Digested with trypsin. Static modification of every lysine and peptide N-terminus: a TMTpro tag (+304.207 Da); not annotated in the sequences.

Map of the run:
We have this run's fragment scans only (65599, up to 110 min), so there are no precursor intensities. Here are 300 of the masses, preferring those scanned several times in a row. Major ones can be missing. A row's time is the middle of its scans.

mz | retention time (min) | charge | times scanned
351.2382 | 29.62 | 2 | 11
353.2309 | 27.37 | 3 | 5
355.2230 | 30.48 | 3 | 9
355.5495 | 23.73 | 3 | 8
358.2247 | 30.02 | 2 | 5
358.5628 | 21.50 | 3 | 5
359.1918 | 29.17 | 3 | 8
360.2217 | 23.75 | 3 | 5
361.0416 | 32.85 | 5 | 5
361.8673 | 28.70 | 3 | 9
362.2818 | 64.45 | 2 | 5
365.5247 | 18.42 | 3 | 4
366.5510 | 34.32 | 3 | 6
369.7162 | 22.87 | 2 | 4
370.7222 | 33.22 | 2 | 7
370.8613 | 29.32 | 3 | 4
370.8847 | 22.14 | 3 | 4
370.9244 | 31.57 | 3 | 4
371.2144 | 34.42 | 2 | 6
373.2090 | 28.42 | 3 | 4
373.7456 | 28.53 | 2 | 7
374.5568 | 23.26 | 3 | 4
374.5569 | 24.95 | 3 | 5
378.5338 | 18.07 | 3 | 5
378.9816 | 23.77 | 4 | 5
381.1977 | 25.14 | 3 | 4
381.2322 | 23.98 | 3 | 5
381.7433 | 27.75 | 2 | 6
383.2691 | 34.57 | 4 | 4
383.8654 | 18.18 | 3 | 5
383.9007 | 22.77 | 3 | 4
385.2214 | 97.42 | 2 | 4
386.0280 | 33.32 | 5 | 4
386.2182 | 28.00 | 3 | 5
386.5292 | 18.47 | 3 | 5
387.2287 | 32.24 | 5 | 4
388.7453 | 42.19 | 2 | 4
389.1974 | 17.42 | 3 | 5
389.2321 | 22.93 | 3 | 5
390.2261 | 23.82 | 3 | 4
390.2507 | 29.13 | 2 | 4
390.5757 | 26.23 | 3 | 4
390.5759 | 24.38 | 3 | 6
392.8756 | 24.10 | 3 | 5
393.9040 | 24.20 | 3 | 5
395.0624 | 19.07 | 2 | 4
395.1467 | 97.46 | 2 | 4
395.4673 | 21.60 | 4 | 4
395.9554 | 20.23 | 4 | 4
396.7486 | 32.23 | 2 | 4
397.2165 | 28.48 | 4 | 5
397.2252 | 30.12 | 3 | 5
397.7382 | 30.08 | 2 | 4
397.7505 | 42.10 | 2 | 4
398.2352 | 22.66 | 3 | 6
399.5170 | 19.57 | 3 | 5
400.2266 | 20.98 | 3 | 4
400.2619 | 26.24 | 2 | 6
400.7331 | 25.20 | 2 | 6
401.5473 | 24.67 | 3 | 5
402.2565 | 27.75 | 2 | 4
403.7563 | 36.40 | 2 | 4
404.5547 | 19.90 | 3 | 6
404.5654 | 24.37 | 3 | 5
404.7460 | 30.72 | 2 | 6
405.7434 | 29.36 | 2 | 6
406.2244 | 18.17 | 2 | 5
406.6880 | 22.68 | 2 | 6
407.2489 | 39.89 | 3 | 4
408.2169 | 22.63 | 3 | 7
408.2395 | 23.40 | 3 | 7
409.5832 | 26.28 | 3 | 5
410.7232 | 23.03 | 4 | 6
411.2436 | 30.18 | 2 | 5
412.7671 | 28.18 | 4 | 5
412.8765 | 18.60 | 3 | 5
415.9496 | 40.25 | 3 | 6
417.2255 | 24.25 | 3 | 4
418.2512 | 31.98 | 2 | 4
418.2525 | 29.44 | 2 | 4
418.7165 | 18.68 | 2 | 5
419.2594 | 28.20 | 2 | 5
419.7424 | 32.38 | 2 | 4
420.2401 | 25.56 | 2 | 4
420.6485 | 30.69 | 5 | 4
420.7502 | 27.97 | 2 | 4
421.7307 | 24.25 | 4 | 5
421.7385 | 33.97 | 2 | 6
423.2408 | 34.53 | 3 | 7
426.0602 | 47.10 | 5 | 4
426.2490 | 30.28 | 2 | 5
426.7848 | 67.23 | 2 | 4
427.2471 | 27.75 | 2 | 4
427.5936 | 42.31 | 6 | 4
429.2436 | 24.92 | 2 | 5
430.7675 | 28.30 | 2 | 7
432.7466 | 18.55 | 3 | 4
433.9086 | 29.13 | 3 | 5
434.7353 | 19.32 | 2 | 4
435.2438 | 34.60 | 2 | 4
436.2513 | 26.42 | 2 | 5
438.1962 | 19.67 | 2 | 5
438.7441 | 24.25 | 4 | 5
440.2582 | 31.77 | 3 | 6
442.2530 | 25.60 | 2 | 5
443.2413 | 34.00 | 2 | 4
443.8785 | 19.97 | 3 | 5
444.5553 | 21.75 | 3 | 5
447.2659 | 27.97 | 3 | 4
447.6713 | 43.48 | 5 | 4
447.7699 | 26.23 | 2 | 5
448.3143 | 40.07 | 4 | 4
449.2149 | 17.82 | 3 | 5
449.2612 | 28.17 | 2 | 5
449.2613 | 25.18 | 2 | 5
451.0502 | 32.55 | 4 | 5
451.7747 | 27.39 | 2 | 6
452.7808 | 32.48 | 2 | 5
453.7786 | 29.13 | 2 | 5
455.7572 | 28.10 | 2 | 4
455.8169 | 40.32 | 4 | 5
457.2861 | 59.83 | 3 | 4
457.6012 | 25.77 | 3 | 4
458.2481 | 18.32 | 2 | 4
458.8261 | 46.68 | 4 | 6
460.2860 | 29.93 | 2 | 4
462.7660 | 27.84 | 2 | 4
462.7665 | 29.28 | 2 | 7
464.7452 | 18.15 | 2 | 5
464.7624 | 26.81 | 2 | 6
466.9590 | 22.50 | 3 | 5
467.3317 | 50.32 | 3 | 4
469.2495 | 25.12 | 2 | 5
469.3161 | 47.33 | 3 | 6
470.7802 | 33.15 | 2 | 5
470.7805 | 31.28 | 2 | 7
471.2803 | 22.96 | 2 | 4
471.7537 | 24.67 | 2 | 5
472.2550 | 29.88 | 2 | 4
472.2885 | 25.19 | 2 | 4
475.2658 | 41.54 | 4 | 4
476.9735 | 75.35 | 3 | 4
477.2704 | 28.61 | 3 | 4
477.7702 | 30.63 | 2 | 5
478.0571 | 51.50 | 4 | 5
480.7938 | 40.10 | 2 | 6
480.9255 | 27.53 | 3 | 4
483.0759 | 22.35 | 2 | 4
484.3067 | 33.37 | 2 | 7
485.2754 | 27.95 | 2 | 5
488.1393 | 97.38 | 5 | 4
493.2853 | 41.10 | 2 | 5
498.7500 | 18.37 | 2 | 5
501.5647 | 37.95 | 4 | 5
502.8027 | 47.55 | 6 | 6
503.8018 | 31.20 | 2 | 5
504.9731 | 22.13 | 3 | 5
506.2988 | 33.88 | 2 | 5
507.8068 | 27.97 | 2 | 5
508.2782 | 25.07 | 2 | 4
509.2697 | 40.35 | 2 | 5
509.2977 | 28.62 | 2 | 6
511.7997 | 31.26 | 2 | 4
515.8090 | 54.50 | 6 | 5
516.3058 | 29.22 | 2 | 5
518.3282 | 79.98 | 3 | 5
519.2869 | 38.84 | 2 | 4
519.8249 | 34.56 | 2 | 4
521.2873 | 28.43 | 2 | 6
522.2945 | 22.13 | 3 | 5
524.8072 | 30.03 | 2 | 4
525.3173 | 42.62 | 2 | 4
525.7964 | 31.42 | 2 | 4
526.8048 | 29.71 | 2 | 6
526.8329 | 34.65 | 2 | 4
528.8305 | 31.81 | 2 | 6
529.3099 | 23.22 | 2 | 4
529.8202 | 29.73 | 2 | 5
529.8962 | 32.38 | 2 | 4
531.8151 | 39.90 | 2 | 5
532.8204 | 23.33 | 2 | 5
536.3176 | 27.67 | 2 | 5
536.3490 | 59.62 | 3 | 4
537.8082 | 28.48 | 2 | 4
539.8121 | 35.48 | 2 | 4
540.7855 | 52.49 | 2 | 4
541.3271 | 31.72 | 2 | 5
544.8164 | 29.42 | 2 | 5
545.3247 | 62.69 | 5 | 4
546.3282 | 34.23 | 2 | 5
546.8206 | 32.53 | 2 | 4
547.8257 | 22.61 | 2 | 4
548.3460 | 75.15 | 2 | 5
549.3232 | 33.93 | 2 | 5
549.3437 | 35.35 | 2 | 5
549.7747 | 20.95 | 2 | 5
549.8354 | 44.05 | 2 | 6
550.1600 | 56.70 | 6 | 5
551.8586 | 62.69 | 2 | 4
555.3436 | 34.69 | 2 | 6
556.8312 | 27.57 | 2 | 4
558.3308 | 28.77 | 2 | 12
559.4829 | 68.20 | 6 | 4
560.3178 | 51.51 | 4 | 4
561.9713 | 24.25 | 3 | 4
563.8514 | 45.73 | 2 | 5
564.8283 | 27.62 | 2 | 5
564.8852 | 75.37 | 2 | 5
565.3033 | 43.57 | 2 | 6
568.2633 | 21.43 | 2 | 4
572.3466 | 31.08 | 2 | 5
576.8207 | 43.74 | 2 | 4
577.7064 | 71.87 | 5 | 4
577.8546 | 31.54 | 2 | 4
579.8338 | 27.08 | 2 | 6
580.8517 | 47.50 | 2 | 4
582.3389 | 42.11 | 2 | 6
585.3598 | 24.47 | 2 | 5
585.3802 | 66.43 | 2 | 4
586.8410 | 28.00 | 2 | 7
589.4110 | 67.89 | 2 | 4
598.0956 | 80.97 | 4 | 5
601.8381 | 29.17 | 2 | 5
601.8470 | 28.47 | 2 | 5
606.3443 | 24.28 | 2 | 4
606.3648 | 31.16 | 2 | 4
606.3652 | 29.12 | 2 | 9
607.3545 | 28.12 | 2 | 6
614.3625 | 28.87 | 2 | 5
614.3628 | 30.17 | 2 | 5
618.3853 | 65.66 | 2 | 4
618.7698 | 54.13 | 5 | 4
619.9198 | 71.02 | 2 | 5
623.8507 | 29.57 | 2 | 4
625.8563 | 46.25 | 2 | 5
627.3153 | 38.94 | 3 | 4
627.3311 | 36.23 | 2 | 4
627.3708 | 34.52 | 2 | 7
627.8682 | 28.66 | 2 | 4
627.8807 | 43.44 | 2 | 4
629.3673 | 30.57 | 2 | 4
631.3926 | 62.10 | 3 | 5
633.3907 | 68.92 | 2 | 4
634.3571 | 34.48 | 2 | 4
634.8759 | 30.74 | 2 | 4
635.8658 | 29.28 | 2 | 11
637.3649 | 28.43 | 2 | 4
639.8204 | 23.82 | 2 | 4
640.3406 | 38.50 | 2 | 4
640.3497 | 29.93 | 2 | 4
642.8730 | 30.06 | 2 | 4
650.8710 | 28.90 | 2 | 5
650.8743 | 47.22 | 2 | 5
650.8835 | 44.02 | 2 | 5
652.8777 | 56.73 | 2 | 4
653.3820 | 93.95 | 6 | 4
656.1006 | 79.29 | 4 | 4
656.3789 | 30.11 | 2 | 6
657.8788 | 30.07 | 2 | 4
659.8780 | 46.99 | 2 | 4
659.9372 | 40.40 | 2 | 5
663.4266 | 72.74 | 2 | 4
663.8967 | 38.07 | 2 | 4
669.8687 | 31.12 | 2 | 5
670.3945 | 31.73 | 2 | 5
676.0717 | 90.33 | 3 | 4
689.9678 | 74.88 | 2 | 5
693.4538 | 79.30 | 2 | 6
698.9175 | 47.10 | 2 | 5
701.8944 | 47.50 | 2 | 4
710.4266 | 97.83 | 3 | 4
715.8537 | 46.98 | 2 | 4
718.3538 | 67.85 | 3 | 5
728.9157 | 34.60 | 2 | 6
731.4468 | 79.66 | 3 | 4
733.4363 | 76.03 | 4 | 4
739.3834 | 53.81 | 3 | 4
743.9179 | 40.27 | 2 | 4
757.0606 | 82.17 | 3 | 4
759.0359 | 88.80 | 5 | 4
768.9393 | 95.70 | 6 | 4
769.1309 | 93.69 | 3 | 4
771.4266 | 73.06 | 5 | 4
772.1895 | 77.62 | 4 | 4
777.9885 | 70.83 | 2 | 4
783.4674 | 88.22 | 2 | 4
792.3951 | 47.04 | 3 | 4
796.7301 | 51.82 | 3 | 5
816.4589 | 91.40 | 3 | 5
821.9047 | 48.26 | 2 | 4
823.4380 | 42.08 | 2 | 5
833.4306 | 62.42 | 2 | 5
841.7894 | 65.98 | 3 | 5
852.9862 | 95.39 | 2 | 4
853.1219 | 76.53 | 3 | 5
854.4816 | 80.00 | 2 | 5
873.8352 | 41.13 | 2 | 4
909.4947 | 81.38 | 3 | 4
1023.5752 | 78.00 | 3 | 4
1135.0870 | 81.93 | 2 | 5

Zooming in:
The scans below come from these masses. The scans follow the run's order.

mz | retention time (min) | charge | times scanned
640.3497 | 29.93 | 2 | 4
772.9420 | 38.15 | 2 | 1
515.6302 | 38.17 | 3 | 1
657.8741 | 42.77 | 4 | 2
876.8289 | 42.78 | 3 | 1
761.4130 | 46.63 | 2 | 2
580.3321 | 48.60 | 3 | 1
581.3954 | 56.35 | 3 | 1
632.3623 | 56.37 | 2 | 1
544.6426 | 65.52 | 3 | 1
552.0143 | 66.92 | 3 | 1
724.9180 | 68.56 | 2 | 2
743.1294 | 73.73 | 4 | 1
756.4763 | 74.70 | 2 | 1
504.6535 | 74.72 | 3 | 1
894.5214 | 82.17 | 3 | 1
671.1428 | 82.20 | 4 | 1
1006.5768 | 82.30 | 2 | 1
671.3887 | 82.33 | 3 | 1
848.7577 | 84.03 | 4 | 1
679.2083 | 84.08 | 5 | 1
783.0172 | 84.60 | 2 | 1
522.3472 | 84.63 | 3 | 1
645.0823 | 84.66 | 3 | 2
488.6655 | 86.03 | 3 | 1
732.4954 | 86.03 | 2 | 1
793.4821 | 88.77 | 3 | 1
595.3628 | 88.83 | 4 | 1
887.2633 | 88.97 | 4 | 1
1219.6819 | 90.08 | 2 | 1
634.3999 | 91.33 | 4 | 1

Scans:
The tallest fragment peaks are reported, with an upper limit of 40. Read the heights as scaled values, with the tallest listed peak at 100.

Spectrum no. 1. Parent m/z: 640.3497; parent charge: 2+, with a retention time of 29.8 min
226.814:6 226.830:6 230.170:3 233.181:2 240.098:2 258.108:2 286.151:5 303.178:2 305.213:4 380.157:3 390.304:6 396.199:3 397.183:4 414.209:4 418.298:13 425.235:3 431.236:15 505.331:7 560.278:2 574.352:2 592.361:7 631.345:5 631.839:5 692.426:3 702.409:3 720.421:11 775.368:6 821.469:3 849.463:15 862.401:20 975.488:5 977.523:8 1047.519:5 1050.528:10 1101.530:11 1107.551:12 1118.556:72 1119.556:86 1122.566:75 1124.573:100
Possible identities: {"LSSQEQQR": "99%"}
What each peak is: y2-17 (286.15), y2 (303.18), cleaved tag (305.21), a1 (390.30), y3-17 (414.21), b1 (418.30), y3 (431.24), b2 (505.33), y4 (560.28), b3-18 (574.35), b3 (592.36), p-18^2 (631.35), p-17^2 (631.84), a4 (692.43), b4-18 (702.41), b4 (720.42), y6 (775.37), a5 (821.47), b5 (849.46), y7 (862.40), b6 (977.52)

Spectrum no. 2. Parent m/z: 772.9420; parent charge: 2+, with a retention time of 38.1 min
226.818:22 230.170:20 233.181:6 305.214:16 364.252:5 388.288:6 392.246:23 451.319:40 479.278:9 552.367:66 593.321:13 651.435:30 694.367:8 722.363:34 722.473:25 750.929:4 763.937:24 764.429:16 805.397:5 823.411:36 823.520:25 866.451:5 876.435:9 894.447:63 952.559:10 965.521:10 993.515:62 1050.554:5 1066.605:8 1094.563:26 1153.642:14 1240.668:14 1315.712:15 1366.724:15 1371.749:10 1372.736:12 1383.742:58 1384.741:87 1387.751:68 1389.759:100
Possible identities: {"SSNETAVTK": "99%"}
What each peak is: cleaved tag (305.21), a1 (364.25), b1 (392.25), y1 (451.32), b2 (479.28), y2 (552.37), b3 (593.32), y3 (651.44), a4 (694.37), b4 (722.36), y4 (722.47), p-18^2 (763.94), p-17^2 (764.43), b5-18 (805.40), b5 (823.41), y5 (823.52), a6 (866.45), b6-18 (876.44), b6 (894.45), y6 (952.56), a7 (965.52), b7 (993.52), y7 (1066.61), b8 (1094.56), y8 (1153.64)

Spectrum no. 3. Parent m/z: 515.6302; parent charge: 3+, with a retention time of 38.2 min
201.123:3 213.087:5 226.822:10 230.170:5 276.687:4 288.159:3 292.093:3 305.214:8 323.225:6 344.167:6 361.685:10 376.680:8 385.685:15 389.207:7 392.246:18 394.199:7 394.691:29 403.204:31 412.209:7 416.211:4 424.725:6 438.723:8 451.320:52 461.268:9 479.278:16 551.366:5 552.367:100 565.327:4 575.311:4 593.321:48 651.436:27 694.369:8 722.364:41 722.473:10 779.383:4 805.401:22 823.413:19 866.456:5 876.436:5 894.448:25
Same neutral mass as scan 2, in a different charge state and at about the same time. The peaks in common include scan 2's b3, b4, b5, b6, y1, y2, y3 and y4.
Possible identities: {"SSNETAVTK": "99%"}
What each peak is: VT internal (201.12), y2^2 (276.69), cleaved tag (305.21), b1 (392.25), y1 (451.32), b2-18 (461.27), b2 (479.28), y2 (552.37), a3 (565.33), b3-18 (575.31), b3 (593.32), y3 (651.44), a4 (694.37), b4 (722.36), y4 (722.47), b5-18 (805.40), b5 (823.41), a6 (866.46), b6-18 (876.44), b6 (894.45)

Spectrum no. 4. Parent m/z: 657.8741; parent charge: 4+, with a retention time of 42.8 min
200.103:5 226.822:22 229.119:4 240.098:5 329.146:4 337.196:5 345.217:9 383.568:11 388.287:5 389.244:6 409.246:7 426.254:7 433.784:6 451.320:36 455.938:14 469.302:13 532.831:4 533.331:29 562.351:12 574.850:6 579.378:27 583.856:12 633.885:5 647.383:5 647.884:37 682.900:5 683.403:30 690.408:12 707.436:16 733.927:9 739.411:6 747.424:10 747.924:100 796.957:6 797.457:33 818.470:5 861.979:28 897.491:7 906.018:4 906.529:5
Possible identities: {"EKAQTQAEVEAQQQK": "99%"}
What each peak is: AQ internal (200.10), EV internal (229.12), QAE internal (329.15), b2^2 (433.78), y1 (451.32), b3^2 (469.30), b4^2 (533.33), y2-17 (562.35), b5-18^2 (574.85), y2 (579.38), b5^2 (583.86), b6^2 (647.88), b7^2 (683.40), y3-17 (690.41), y3 (707.44), b8-17^2 (739.41), b8^2 (747.92), b9^2 (797.46), y4-17 (818.47), b10^2 (861.98), b11^2 (897.49), y5 (906.53)

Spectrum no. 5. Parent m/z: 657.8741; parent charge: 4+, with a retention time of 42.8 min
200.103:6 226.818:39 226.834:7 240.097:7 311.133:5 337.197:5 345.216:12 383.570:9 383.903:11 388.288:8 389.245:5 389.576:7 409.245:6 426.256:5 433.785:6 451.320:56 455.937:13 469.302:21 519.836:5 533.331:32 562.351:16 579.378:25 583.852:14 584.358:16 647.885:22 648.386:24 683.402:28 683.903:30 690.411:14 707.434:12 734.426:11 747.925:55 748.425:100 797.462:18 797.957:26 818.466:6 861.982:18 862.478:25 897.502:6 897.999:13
Same precursor as scan 4 and at about the same time. Recurring here: scan 4's b7^2, b8^2, b9^2, b10^2, b11^2, y1, y2 and y3.
Possible identities: {"EKAQTQAEVEAQQQK": "99%"}
What each peak is: AQ internal (200.10), b2^2 (433.79), y1 (451.32), b3^2 (469.30), b4^2 (533.33), y2-17 (562.35), y2 (579.38), b5^2 (583.85), b5^2 M+1 (584.36), b6^2 (647.89), b6^2 M+1 (648.39), b7^2 (683.40), b7^2 M+1 (683.90), y3-17 (690.41), y3 (707.43), b8^2 (747.93), b9^2 (797.46), b9^2 M+1 (797.96), y4-17 (818.47), b10^2 (861.98), b10^2 M+1 (862.48), b11^2 (897.50)

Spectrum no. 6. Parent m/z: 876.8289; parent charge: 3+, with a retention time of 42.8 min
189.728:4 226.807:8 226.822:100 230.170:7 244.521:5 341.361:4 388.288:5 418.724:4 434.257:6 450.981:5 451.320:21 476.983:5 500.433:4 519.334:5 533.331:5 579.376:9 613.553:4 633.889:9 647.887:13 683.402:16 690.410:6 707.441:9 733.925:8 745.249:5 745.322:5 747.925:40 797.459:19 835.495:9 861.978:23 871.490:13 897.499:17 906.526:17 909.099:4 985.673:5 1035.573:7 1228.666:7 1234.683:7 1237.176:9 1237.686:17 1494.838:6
The same neutral mass as scan 4, at another charge and at about the same time. The peaks in common include scan 4's b8^2, b9^2, b10^2, b11^2, y1, y2, y3 and y5.
Possible identities: {"EKAQTQAEVEAQQQK": "99%"}
What each peak is: b1 (434.26), y1 (451.32), b4^2 (533.33), y2 (579.38), b6^2 (647.89), b7^2 (683.40), y3-17 (690.41), y3 (707.44), b8^2 (747.93), b9^2 (797.46), y4 (835.50), b10^2 (861.98), b11^2 (897.50), y5 (906.53), y6 (1035.57), b8 (1494.84)

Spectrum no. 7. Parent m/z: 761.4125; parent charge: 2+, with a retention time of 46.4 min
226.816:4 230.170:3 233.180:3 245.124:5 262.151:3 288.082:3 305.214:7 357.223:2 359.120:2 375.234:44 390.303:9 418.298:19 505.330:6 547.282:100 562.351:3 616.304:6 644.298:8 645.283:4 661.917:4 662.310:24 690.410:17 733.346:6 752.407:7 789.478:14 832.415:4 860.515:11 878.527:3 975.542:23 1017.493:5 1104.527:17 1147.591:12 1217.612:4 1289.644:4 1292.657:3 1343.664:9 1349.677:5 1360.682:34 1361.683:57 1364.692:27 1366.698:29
Possible identities: {"LSGQVAN[+0.9840]GDISR": "99%"}
What each peak is: y2-17 (245.12), y2 (262.15), N[+0.9840]GD internal (288.08), cleaved tag (305.21), y3-18 (357.22), AN[+0.9840]GD internal (359.12), y3 (375.23), a1 (390.30), b1 (418.30), b2 (505.33), y5 (547.28), b3 (562.35), y6-18 (644.30), y6-17 (645.28), y6 (662.31), b4 (690.41), y7 (733.35), p-18^2 (752.41), b5 (789.48), y8 (832.42), b6 (860.52), b7 (975.54), y10 (1017.49), y11 (1104.53), b9 (1147.59)

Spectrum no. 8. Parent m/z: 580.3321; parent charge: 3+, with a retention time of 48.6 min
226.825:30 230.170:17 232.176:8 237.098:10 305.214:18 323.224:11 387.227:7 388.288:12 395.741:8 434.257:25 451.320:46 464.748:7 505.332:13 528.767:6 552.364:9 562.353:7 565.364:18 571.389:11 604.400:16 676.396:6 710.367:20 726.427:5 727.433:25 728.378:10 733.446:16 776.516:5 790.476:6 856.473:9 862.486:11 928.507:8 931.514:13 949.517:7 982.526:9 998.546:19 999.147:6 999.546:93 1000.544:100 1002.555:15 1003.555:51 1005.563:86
Possible identities: {"SIVEESPQNK": "98%"}
What each peak is: cleaved tag (305.21), y4-17^2 (387.23), y4^2 (395.74), y1 (451.32), b2 (505.33), y2 (565.36), b3 (604.40), y3-17 (676.40), b4 (733.45), y4 (790.48), b5 (862.49), b6-18 (931.51), b6 (949.52)

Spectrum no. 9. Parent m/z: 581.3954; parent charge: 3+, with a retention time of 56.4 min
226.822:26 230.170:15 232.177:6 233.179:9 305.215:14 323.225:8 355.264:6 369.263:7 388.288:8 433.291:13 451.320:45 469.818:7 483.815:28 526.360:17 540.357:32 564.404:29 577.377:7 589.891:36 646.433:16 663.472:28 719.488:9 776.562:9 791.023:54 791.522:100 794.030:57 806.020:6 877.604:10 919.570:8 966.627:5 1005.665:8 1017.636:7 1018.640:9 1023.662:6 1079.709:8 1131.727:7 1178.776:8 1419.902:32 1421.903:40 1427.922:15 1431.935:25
Possible identities: {"KQTIVIK": "99%"}
What each peak is: cleaved tag (305.22), b1^2 (369.26), b2^2 (433.29), y1 (451.32), b3^2 (483.82), b4^2 (540.36), y2 (564.40), b5^2 (589.89), b6^2 (646.43), y3 (663.47), y4 (776.56), y5 (877.60), b3 (966.63), y6 (1005.67), b4 (1079.71), b5 (1178.78)

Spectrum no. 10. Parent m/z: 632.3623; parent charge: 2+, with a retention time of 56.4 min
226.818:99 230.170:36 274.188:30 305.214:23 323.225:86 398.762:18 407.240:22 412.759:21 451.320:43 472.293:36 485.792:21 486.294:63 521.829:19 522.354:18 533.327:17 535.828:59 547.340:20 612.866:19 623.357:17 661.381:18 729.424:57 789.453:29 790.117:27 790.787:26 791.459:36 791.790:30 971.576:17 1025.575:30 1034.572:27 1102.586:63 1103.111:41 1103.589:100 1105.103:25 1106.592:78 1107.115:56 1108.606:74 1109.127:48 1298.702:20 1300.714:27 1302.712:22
Possible identities: {"IENLSEVR": "90%"}
What each peak is: y2 (274.19), cleaved tag (305.21), b2 (547.34), p-18^2 (623.36), b3 (661.38)

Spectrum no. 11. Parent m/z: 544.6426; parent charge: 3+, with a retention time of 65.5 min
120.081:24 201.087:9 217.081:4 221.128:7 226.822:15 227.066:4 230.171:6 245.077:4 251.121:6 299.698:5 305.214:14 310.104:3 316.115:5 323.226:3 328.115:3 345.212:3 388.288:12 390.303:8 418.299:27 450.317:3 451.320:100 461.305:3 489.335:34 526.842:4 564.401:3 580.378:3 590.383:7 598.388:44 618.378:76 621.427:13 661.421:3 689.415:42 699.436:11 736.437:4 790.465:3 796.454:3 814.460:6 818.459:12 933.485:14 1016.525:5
Possible identities: {"LAEAEDTFK": "99%"}
What each peak is: immonium F (120.08), AE internal (201.09), DT internal (217.08), ED-18 internal (227.07), ED internal (245.08), y2^2 (299.70), cleaved tag (305.21), AED internal (316.12), a1 (390.30), b1 (418.30), y1 (451.32), b2 (489.34), y2-18 (580.38), a3 (590.38), y2 (598.39), b3 (618.38), a4 (661.42), b4 (689.42), y3 (699.44), a5 (790.47), y4-18 (796.45), y4 (814.46), b5 (818.46), b6 (933.49), b7-18 (1016.53)

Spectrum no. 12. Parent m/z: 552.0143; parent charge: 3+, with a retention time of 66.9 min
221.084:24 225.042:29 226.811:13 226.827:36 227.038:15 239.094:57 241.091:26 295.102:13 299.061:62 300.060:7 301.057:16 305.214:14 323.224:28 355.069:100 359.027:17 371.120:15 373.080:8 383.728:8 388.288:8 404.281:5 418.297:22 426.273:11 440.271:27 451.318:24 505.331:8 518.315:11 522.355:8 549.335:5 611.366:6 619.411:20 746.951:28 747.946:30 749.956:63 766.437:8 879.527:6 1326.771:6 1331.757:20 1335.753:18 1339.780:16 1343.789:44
Possible identities: {"LFSNLRPAK": "90%"}
What each peak is: cleaved tag (305.21), b1 (418.30), y1 (451.32), y2-17 (505.33), b6^2 (518.32), y2 (522.36), y3 (619.41), b4 (766.44), b5 (879.53)

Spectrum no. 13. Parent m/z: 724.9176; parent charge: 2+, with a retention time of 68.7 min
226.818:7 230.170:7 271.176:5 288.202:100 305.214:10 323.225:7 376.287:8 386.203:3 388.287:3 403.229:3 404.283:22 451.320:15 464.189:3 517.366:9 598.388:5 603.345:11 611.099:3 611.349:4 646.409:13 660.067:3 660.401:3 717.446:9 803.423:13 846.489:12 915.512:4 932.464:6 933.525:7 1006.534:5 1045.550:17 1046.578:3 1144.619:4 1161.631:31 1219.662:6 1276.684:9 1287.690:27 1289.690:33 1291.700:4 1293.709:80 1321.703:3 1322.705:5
Possible identities: {"VIEAESLDLR": "99%"}
What each peak is: y2-17 (271.18), y2 (288.20), cleaved tag (305.21), a1 (376.29), y3-17 (386.20), y3 (403.23), b1 (404.28), b2 (517.37), y5 (603.35), b3 (646.41), b4 (717.45), y7 (803.42), b5 (846.49), b6-18 (915.51), y8 (932.46), b6 (933.53), y9 (1045.55), b8 (1161.63)

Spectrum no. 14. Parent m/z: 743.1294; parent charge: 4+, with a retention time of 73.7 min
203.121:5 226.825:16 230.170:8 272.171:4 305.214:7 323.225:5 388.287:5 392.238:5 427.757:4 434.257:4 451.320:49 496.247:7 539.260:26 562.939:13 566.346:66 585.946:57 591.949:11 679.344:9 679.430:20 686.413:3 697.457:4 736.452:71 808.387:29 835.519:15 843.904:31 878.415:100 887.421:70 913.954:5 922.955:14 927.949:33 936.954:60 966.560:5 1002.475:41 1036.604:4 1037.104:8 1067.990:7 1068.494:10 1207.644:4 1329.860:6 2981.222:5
Possible identities: {"EAHERPEGFEEASVMMVGLDK": "99%"}
What each peak is: cleaved tag (305.21), b1 (434.26), y1 (451.32), b10^3 (496.25), b11^3 (539.26), b12^3 (562.94), y2 (566.35), b13^3 (591.95), b9^2 (679.34), y3 (679.43), y4 (736.45), b11^2 (808.39), y5 (835.52), b12^2 (843.90), b13-18^2 (878.42), b13^2 (887.42), b14-18^2 (927.95), b14^2 (936.95), y6 (966.56), b15^2 (1002.48), b16^2 (1067.99), b16^2 M+1 (1068.49)

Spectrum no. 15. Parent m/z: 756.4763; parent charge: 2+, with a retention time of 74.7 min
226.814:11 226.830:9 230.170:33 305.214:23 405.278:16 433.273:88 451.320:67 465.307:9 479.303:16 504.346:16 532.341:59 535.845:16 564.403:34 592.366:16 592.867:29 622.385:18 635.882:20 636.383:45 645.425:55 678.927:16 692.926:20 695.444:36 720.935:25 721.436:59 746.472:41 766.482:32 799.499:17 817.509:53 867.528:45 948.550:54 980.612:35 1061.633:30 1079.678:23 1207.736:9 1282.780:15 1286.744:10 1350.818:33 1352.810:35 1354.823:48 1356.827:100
Possible identities: {"QVLTAMIK": "99%"}
What each peak is: cleaved tag (305.21), a1 (405.28), b1 (433.27), y1 (451.32), a2 (504.35), b2 (532.34), y2 (564.40), b3 (645.43), y3 (695.44), b4 (746.47), y4 (766.48), b5-18 (799.50), b5 (817.51), y5 (867.53), b6 (948.55), y6 (980.61), b7 (1061.63), y7 (1079.68)

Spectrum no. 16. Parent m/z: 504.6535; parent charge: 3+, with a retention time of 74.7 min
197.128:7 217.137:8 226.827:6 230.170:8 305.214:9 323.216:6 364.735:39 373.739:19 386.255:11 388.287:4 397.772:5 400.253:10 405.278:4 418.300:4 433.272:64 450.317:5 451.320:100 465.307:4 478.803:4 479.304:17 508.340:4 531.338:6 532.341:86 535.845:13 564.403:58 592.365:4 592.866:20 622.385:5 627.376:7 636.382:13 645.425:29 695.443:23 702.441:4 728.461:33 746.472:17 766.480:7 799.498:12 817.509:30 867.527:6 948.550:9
Same neutral mass as scan 15, at another charge and at about the same time. Recurring here: that scan's b4, b5, b6, y1, y2, y3, y4 and y5.
Possible identities: {"QVLTAMIK": "99%"}
What each peak is: cleaved tag (305.21), a1 (405.28), b1 (433.27), y1 (451.32), y7-18^2 (531.34), b2 (532.34), y2 (564.40), b3 (645.43), y3 (695.44), b4-18 (728.46), b4 (746.47), y4 (766.48), b5-18 (799.50), b5 (817.51), y5 (867.53), b6 (948.55)

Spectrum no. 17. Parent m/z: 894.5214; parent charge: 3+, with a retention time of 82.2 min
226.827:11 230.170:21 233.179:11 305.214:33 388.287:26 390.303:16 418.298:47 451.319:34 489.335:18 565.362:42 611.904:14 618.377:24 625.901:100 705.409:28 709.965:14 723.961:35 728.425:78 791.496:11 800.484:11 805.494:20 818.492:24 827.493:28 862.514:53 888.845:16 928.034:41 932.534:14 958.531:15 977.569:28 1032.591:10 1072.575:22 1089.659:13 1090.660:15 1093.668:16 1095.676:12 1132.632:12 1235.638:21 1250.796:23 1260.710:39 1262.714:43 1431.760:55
Possible identities: {"IAESIKPVYNMVYNK": "99%"}
What each peak is: cleaved tag (305.21), a1 (390.30), b1 (418.30), y1 (451.32), b2 (489.34), y2 (565.36), b3 (618.38), b6^2 (625.90), b4 (705.41), b8^2 (723.96), y3 (728.43), b5-18 (800.48), b9^2 (805.49), b5 (818.49), y4 (827.49), b10^2 (862.51), p-17^3 (888.85), b11^2 (928.03), y10^2 (932.53), y5 (958.53), b12^2 (977.57), y12^2 (1032.59), y6 (1072.58), y14^2 (1132.63), y7 (1235.64), b6 (1250.80), y9 (1431.76)

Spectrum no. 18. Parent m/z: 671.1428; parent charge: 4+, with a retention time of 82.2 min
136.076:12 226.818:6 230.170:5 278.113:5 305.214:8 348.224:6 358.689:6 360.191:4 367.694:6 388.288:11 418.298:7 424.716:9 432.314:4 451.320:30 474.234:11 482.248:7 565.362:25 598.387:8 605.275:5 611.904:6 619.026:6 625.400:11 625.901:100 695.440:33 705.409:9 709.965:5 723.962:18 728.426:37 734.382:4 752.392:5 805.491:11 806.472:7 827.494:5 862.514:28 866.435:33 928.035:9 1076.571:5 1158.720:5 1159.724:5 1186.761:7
The same neutral mass as scan 17, at another charge and at about the same time. The peaks in common include scan 17's b8^2, b9^2, b10^2, b11^2, y1, y2, y3 and y4.
Possible identities: {"IAESIKPVYNMVYNK": "99%"}
What each peak is: immonium Y (136.08), YN internal (278.11), cleaved tag (305.21), PVY internal (360.19), b1 (418.30), y1 (451.32), PVYN internal (474.23), y2 (565.36), PVYNM internal (605.28), b6^2 (625.90), b4 (705.41), b8^2 (723.96), y3 (728.43), b9^2 (805.49), y4 (827.49), b10^2 (862.51), b11^2 (928.04)
Further peaks fit a co-eluting peptide: MNTTNPLLQPFK/3 at m/z 671.39, with y2 (598.39), y3 (695.44), b4 (752.39), b5 (866.44), b7 (1076.57)

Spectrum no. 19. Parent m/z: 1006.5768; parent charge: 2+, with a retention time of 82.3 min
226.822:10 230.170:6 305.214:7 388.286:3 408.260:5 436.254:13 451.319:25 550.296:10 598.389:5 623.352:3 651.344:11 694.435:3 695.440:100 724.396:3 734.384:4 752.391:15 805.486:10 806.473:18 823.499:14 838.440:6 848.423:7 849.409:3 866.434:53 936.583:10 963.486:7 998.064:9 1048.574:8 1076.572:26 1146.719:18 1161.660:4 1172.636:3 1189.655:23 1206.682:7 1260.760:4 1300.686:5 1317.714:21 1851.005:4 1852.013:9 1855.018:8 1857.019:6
Possible identities: {"MNTTNPLLQPFK": "99%"}
What each peak is: cleaved tag (305.21), a1 (408.26), b1 (436.25), y1 (451.32), b2 (550.30), y2 (598.39), a3 (623.35), b3 (651.34), y3 (695.44), a4 (724.40), b4-18 (734.38), b4 (752.39), y4-18 (805.49), y4-17 (806.47), y4 (823.50), a5 (838.44), b5-18 (848.42), b5-17 (849.41), b5 (866.43), y5 (936.58), b6 (963.49), p-17^2 (998.06), a7 (1048.57), b7 (1076.57), y7 (1146.72), a8 (1161.66), b8-17 (1172.64), b8 (1189.66), y8 (1260.76), b9-17 (1300.69), b9 (1317.71)

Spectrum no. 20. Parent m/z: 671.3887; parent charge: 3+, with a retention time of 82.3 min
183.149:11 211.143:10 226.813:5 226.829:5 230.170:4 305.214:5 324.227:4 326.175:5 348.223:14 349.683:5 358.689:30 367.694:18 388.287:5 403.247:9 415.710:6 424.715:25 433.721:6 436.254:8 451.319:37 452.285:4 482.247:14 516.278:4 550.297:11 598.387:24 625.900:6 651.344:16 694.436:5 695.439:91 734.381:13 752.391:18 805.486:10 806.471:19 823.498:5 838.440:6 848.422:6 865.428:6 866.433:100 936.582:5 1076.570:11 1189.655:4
The same neutral mass as scan 19, in a different charge state and at about the same time. Recurring here: that scan's b5, b7, b8, y1, y2, y3, y4 and y5.
Possible identities: {"MNTTNPLLQPFK": "99%"}
What each peak is: PL-28 internal (183.15), PL internal (211.14), cleaved tag (305.21), PLL internal (324.23), y3^2 (348.22), b1 (436.25), y1 (451.32), PLLQ internal (452.29), b2 (550.30), y2 (598.39), b3 (651.34), y3 (695.44), b4-18 (734.38), b4 (752.39), y4-18 (805.49), y4-17 (806.47), y4 (823.50), a5 (838.44), b5-18 (848.42), b5 (866.43), y5 (936.58), b7 (1076.57), b8 (1189.66)

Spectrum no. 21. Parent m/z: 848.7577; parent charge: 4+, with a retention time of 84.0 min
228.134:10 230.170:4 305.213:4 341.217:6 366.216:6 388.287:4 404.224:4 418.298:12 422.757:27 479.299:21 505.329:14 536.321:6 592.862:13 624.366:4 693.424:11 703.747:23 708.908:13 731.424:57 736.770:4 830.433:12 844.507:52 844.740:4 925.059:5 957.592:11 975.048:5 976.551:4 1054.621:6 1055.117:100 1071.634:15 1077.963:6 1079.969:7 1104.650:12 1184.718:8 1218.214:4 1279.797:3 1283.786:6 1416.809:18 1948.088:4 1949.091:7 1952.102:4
Possible identities: {"ISPEILNLVPYKPGKPISETQR": "99%"}
What each peak is: LN internal (228.13), cleaved tag (305.21), ILN internal (341.22), y3 (404.22), b1 (418.30), b2 (505.33), PYK internal (693.42), y13^3 (703.75), y10^2 (708.91), b4 (731.42), y14^3 (736.77), y7 (830.43), b5 (844.51), y11^2 (925.06), b6 (957.59), y13^2 (1055.12), b7 (1071.63), y14^2 (1104.65), b8 (1184.72), y16^2 (1218.21), PYKPGK internal (1279.80), b9 (1283.79), y10 (1416.81)

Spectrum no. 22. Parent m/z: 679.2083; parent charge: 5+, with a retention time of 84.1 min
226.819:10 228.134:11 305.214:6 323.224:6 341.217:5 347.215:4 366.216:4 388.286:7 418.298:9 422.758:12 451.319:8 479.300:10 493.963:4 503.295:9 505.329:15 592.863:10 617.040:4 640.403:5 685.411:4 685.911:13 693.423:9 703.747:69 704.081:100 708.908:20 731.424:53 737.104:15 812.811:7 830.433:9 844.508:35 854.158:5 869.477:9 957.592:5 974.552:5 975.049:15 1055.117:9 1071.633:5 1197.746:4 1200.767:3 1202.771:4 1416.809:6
Same neutral mass as scan 21, at another charge and at about the same time. Recurring here: that scan's b5, b6, b7, y7, y10, y10^2, y13^2 and y13^3.
Possible identities: {"ISPEILNLVPYKPGKPISETQR": "90%"}
What each peak is: LN internal (228.13), cleaved tag (305.21), ILN internal (341.22), b1 (418.30), b2 (505.33), y11^3 (617.04), PYK internal (693.42), y13^3 (703.75), y13^3 M+1 (704.08), y10^2 (708.91), b4 (731.42), y7 (830.43), b5 (844.51), b6 (957.59), y13^2 (1055.12), b7 (1071.63), y10 (1416.81)

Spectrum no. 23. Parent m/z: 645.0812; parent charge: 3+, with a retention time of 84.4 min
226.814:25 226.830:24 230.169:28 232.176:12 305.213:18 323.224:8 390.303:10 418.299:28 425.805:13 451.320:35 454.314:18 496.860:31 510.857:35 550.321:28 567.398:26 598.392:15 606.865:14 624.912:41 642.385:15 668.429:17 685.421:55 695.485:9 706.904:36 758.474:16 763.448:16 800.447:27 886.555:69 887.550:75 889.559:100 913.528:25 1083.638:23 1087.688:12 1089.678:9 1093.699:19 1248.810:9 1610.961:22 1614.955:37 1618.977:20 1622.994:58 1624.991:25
Possible identities: {"LKGILDSFK": "99%"}
What each peak is: cleaved tag (305.21), a1 (390.30), b1 (418.30), b2^2 (425.81), y1 (451.32), b3^2 (454.31), b4^2 (510.86), b5^2 (567.40), y2 (598.39), b6^2 (624.91), b7^2 (668.43), y3 (685.42), y8^2 (758.47), y4 (800.45), y5 (913.53), y7 (1083.64), b6 (1248.81)

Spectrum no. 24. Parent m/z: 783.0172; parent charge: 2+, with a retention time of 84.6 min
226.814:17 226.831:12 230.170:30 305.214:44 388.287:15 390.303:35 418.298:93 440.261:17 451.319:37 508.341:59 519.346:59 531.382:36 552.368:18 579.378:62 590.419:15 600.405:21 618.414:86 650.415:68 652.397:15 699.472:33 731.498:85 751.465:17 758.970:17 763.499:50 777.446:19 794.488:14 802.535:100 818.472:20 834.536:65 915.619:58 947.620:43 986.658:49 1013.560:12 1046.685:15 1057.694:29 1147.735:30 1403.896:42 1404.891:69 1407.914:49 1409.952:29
Possible identities: {"LTVIALAAGK": "99%"}
What each peak is: cleaved tag (305.21), a1 (390.30), b1 (418.30), y1 (451.32), y2 (508.34), b2 (519.35), y3 (579.38), a3 (590.42), b3-18 (600.41), b3 (618.41), y4 (650.42), b4 (731.50), y5 (763.50), b5 (802.54), y6 (834.54), b6 (915.62), y7 (947.62), b7 (986.66), y8 (1046.69), b8 (1057.69), y9 (1147.74)

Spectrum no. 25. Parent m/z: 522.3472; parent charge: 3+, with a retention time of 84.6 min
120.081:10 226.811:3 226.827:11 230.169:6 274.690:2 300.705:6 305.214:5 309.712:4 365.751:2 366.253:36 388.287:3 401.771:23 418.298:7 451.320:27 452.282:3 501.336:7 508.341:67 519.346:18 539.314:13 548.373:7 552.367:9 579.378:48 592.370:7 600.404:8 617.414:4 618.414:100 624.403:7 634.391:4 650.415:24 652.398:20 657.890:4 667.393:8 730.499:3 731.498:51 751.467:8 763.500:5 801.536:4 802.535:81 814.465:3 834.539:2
Same neutral mass as scan 24, in a different charge state and at about the same time. Recurring here: scan 24's b4, b5, y1, y2, y3, y4, y5 and y6.
Possible identities: {"LTVIALAAGK": "99%"}
What each peak is: cleaved tag (305.21), b1 (418.30), y1 (451.32), b2-18 (501.34), y2 (508.34), b2 (519.35), y3 (579.38), b3-18 (600.40), b3 (618.41), y4 (650.42), b4 (731.50), y5 (763.50), b5 (802.54), y6 (834.54)
Further peaks fit a co-eluting peptide: FSLVFDTK/3 at m/z 522.31, with b2 (539.31), y2 (552.37), b3 (652.40), y3 (667.39), b4 (751.47), y4 (814.47)

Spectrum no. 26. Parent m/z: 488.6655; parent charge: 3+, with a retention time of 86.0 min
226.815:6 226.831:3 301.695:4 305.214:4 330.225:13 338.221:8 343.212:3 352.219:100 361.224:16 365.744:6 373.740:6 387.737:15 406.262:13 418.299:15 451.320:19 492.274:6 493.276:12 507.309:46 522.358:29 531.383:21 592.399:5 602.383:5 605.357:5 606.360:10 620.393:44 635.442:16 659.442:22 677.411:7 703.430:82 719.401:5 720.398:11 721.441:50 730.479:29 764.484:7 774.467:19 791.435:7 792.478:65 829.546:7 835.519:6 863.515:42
Possible identities: {"LLQAVLAK": "99%"}
What each peak is: cleaved tag (305.21), b1 (418.30), y1 (451.32), y2 (522.36), b2 (531.38), y3 (635.44), b3 (659.44), b4 (730.48), b5 (829.55)

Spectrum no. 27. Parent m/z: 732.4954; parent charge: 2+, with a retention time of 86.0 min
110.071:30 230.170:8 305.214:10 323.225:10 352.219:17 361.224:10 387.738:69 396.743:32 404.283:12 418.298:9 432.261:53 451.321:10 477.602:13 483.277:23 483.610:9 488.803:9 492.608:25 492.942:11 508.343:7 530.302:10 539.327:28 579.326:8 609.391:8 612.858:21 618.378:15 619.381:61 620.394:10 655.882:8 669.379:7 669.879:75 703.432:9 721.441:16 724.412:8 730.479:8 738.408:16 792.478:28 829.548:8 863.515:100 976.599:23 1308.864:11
Same neutral mass as scan 26, in a different charge state and at about the same time. The peaks in common include scan 26's b1, b4, b5 and y1.
Possible identities: {"LLQAVLAK": "90%"}
What each peak is: cleaved tag (305.21), b1 (418.30), y1 (451.32), b4 (730.48), b5 (829.55)

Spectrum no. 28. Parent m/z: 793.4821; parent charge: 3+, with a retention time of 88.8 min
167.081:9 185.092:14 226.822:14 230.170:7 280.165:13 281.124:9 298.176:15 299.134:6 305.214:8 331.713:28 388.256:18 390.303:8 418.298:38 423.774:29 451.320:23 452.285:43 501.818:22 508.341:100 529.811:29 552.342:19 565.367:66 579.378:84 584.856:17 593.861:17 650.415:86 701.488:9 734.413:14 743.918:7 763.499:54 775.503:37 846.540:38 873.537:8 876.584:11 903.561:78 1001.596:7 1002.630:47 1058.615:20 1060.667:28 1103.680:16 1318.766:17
Possible identities: {"IFPLAGVTTNPSIIAAGK": "99%"}
What each peak is: PS-18 internal (167.08), PS internal (185.09), PSI-18 internal (280.17), NPS-18 internal (281.12), PSI internal (298.18), NPS internal (299.13), cleaved tag (305.21), a1 (390.30), b1 (418.30), y1 (451.32), y2 (508.34), b2 (565.37), y3 (579.38), y4 (650.42), y5 (763.50), b4 (775.50), b5 (846.54), y6 (876.58), b6 (903.56), b7 (1002.63), y8 (1060.67), b8 (1103.68), b10 (1318.77)

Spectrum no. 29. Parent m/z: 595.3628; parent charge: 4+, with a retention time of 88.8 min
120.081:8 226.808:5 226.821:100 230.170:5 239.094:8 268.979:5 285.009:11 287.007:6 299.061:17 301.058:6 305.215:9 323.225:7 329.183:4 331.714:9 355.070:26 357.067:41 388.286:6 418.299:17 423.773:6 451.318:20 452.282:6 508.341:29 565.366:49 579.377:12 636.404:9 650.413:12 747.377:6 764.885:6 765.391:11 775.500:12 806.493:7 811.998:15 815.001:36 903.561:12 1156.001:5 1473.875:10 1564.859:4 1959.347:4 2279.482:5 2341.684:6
Same neutral mass as scan 28, in a different charge state and at about the same time. Recurring here: scan 28's b1, b2, b4, b6, y1, y2, y3 and y4.
Possible identities: {"IFPLAGVTTNPSIIAAGK": "90%"}
What each peak is: immonium F (120.08), cleaved tag (305.22), AGVT internal (329.18), b1 (418.30), y1 (451.32), y2 (508.34), b2 (565.37), y3 (579.38), y4 (650.41), b4 (775.50), b6 (903.56)

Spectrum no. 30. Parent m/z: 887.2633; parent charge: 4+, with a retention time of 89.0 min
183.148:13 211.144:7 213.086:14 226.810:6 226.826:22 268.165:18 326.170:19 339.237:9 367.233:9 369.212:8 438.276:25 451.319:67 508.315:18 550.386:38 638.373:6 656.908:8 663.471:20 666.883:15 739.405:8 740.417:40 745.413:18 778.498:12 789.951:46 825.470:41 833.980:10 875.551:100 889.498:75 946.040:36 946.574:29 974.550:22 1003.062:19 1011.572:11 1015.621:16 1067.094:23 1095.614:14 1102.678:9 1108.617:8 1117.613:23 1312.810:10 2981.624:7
Possible identities: {"FMKPYGFVAQLGGQTPIGVAPDLVK": "99%"}
What each peak is: PI-28 internal (183.15), PI internal (211.14), PD internal (213.09), PIG internal (268.17), PDL internal (326.17), PIGV internal (367.23), TPIG internal (369.21), y5^2 (438.28), y1 (451.32), b3^2 (508.32), y2 (550.39), b5^2 (638.37), y10^2 (656.91), y3 (663.47), b6^2 (666.88), b7^2 (740.42), y4 (778.50), b8^2 (789.95), b9^2 (825.47), y5 (875.55), b10^2 (889.50), b11^2 (946.04), b12^2 (974.55), b13^2 (1003.06), b3 (1015.62), b14^2 (1067.09), y8 (1102.68), b15-18^2 (1108.62), b15^2 (1117.61), y10 (1312.81)

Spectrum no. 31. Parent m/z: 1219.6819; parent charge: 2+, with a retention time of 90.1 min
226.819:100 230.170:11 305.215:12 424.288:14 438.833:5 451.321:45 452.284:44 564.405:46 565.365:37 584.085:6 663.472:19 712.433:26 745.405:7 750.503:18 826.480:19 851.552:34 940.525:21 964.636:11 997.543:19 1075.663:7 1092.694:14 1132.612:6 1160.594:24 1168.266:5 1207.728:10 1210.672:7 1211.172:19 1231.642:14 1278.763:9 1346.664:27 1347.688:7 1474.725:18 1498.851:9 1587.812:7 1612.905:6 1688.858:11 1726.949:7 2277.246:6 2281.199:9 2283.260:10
Possible identities: {"FLFNNGYADQITSVLK": "99%"}
What each peak is: cleaved tag (305.22), a1 (424.29), y1 (451.32), b1 (452.28), y2 (564.41), b2 (565.37), y3 (663.47), b3 (712.43), y4 (750.50), b4 (826.48), y5 (851.55), b5 (940.53), y6 (964.64), b6 (997.54), y7-17 (1075.66), y7 (1092.69), a7 (1132.61), b7 (1160.59), y8 (1207.73), p-18^2 (1210.67), p-17^2 (1211.17), b8 (1231.64), y9 (1278.76), b9 (1346.66), b10 (1474.73), y11 (1498.85), b11 (1587.81), y12 (1612.91), b12 (1688.86), y13 (1726.95)

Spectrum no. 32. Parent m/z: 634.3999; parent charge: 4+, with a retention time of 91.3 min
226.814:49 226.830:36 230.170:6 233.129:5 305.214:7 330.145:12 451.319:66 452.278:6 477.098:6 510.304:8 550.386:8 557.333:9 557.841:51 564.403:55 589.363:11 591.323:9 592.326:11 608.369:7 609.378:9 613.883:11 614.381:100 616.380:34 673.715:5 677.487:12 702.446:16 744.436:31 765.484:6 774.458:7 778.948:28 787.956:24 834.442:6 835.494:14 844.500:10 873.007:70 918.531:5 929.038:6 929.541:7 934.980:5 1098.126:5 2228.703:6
Possible identities: {"VYKDLPYSLGLLLK": "99%"}
What each peak is: cleaved tag (305.21), y1 (451.32), b4^2 (557.84), y2 (564.40), b5^2 (614.38), y3 (677.49), y10-17^2 (702.45), b7^2 (744.44), b8-18^2 (778.95), b8^2 (787.96), b9-18^2 (835.49), b9^2 (844.50), b10^2 (873.01), b11^2 (929.54)

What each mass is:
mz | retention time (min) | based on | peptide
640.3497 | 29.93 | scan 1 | LSSQEQQR
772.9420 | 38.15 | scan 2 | SSNETAVTK
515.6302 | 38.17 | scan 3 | SSNETAVTK
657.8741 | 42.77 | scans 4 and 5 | EKAQTQAEVEAQQQK
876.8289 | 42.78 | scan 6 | EKAQTQAEVEAQQQK
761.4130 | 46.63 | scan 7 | LSGQVAN[+0.9840]GDISR
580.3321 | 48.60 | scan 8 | SIVEESPQNK
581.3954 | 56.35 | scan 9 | KQTIVIK
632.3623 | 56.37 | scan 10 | IENLSEVR
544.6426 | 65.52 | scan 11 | LAEAEDTFK
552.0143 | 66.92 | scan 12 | LFSNLRPAK
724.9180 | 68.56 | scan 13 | VIEAESLDLR
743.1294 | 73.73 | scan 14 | EAHERPEGFEEASVMMVGLDK
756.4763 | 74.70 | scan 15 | QVLTAMIK
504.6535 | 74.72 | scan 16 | QVLTAMIK
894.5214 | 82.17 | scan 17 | IAESIKPVYNMVYNK
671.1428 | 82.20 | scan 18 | IAESIKPVYNMVYNK
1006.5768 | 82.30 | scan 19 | MNTTNPLLQPFK
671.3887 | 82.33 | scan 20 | MNTTNPLLQPFK
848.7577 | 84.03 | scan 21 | ISPEILNLVPYKPGKPISETQR
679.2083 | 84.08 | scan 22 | ISPEILNLVPYKPGKPISETQR
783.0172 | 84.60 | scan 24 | LTVIALAAGK
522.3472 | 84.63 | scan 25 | LTVIALAAGK
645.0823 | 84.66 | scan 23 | LKGILDSFK
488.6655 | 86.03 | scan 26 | LLQAVLAK
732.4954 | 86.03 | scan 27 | LLQAVLAK
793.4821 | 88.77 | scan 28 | IFPLAGVTTNPSIIAAGK
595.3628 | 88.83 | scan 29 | IFPLAGVTTNPSIIAAGK
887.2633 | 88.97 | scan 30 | FMKPYGFVAQLGGQTPIGVAPDLVK
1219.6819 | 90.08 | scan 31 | FLFNNGYADQITSVLK
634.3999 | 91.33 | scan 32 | VYKDLPYSLGLLLK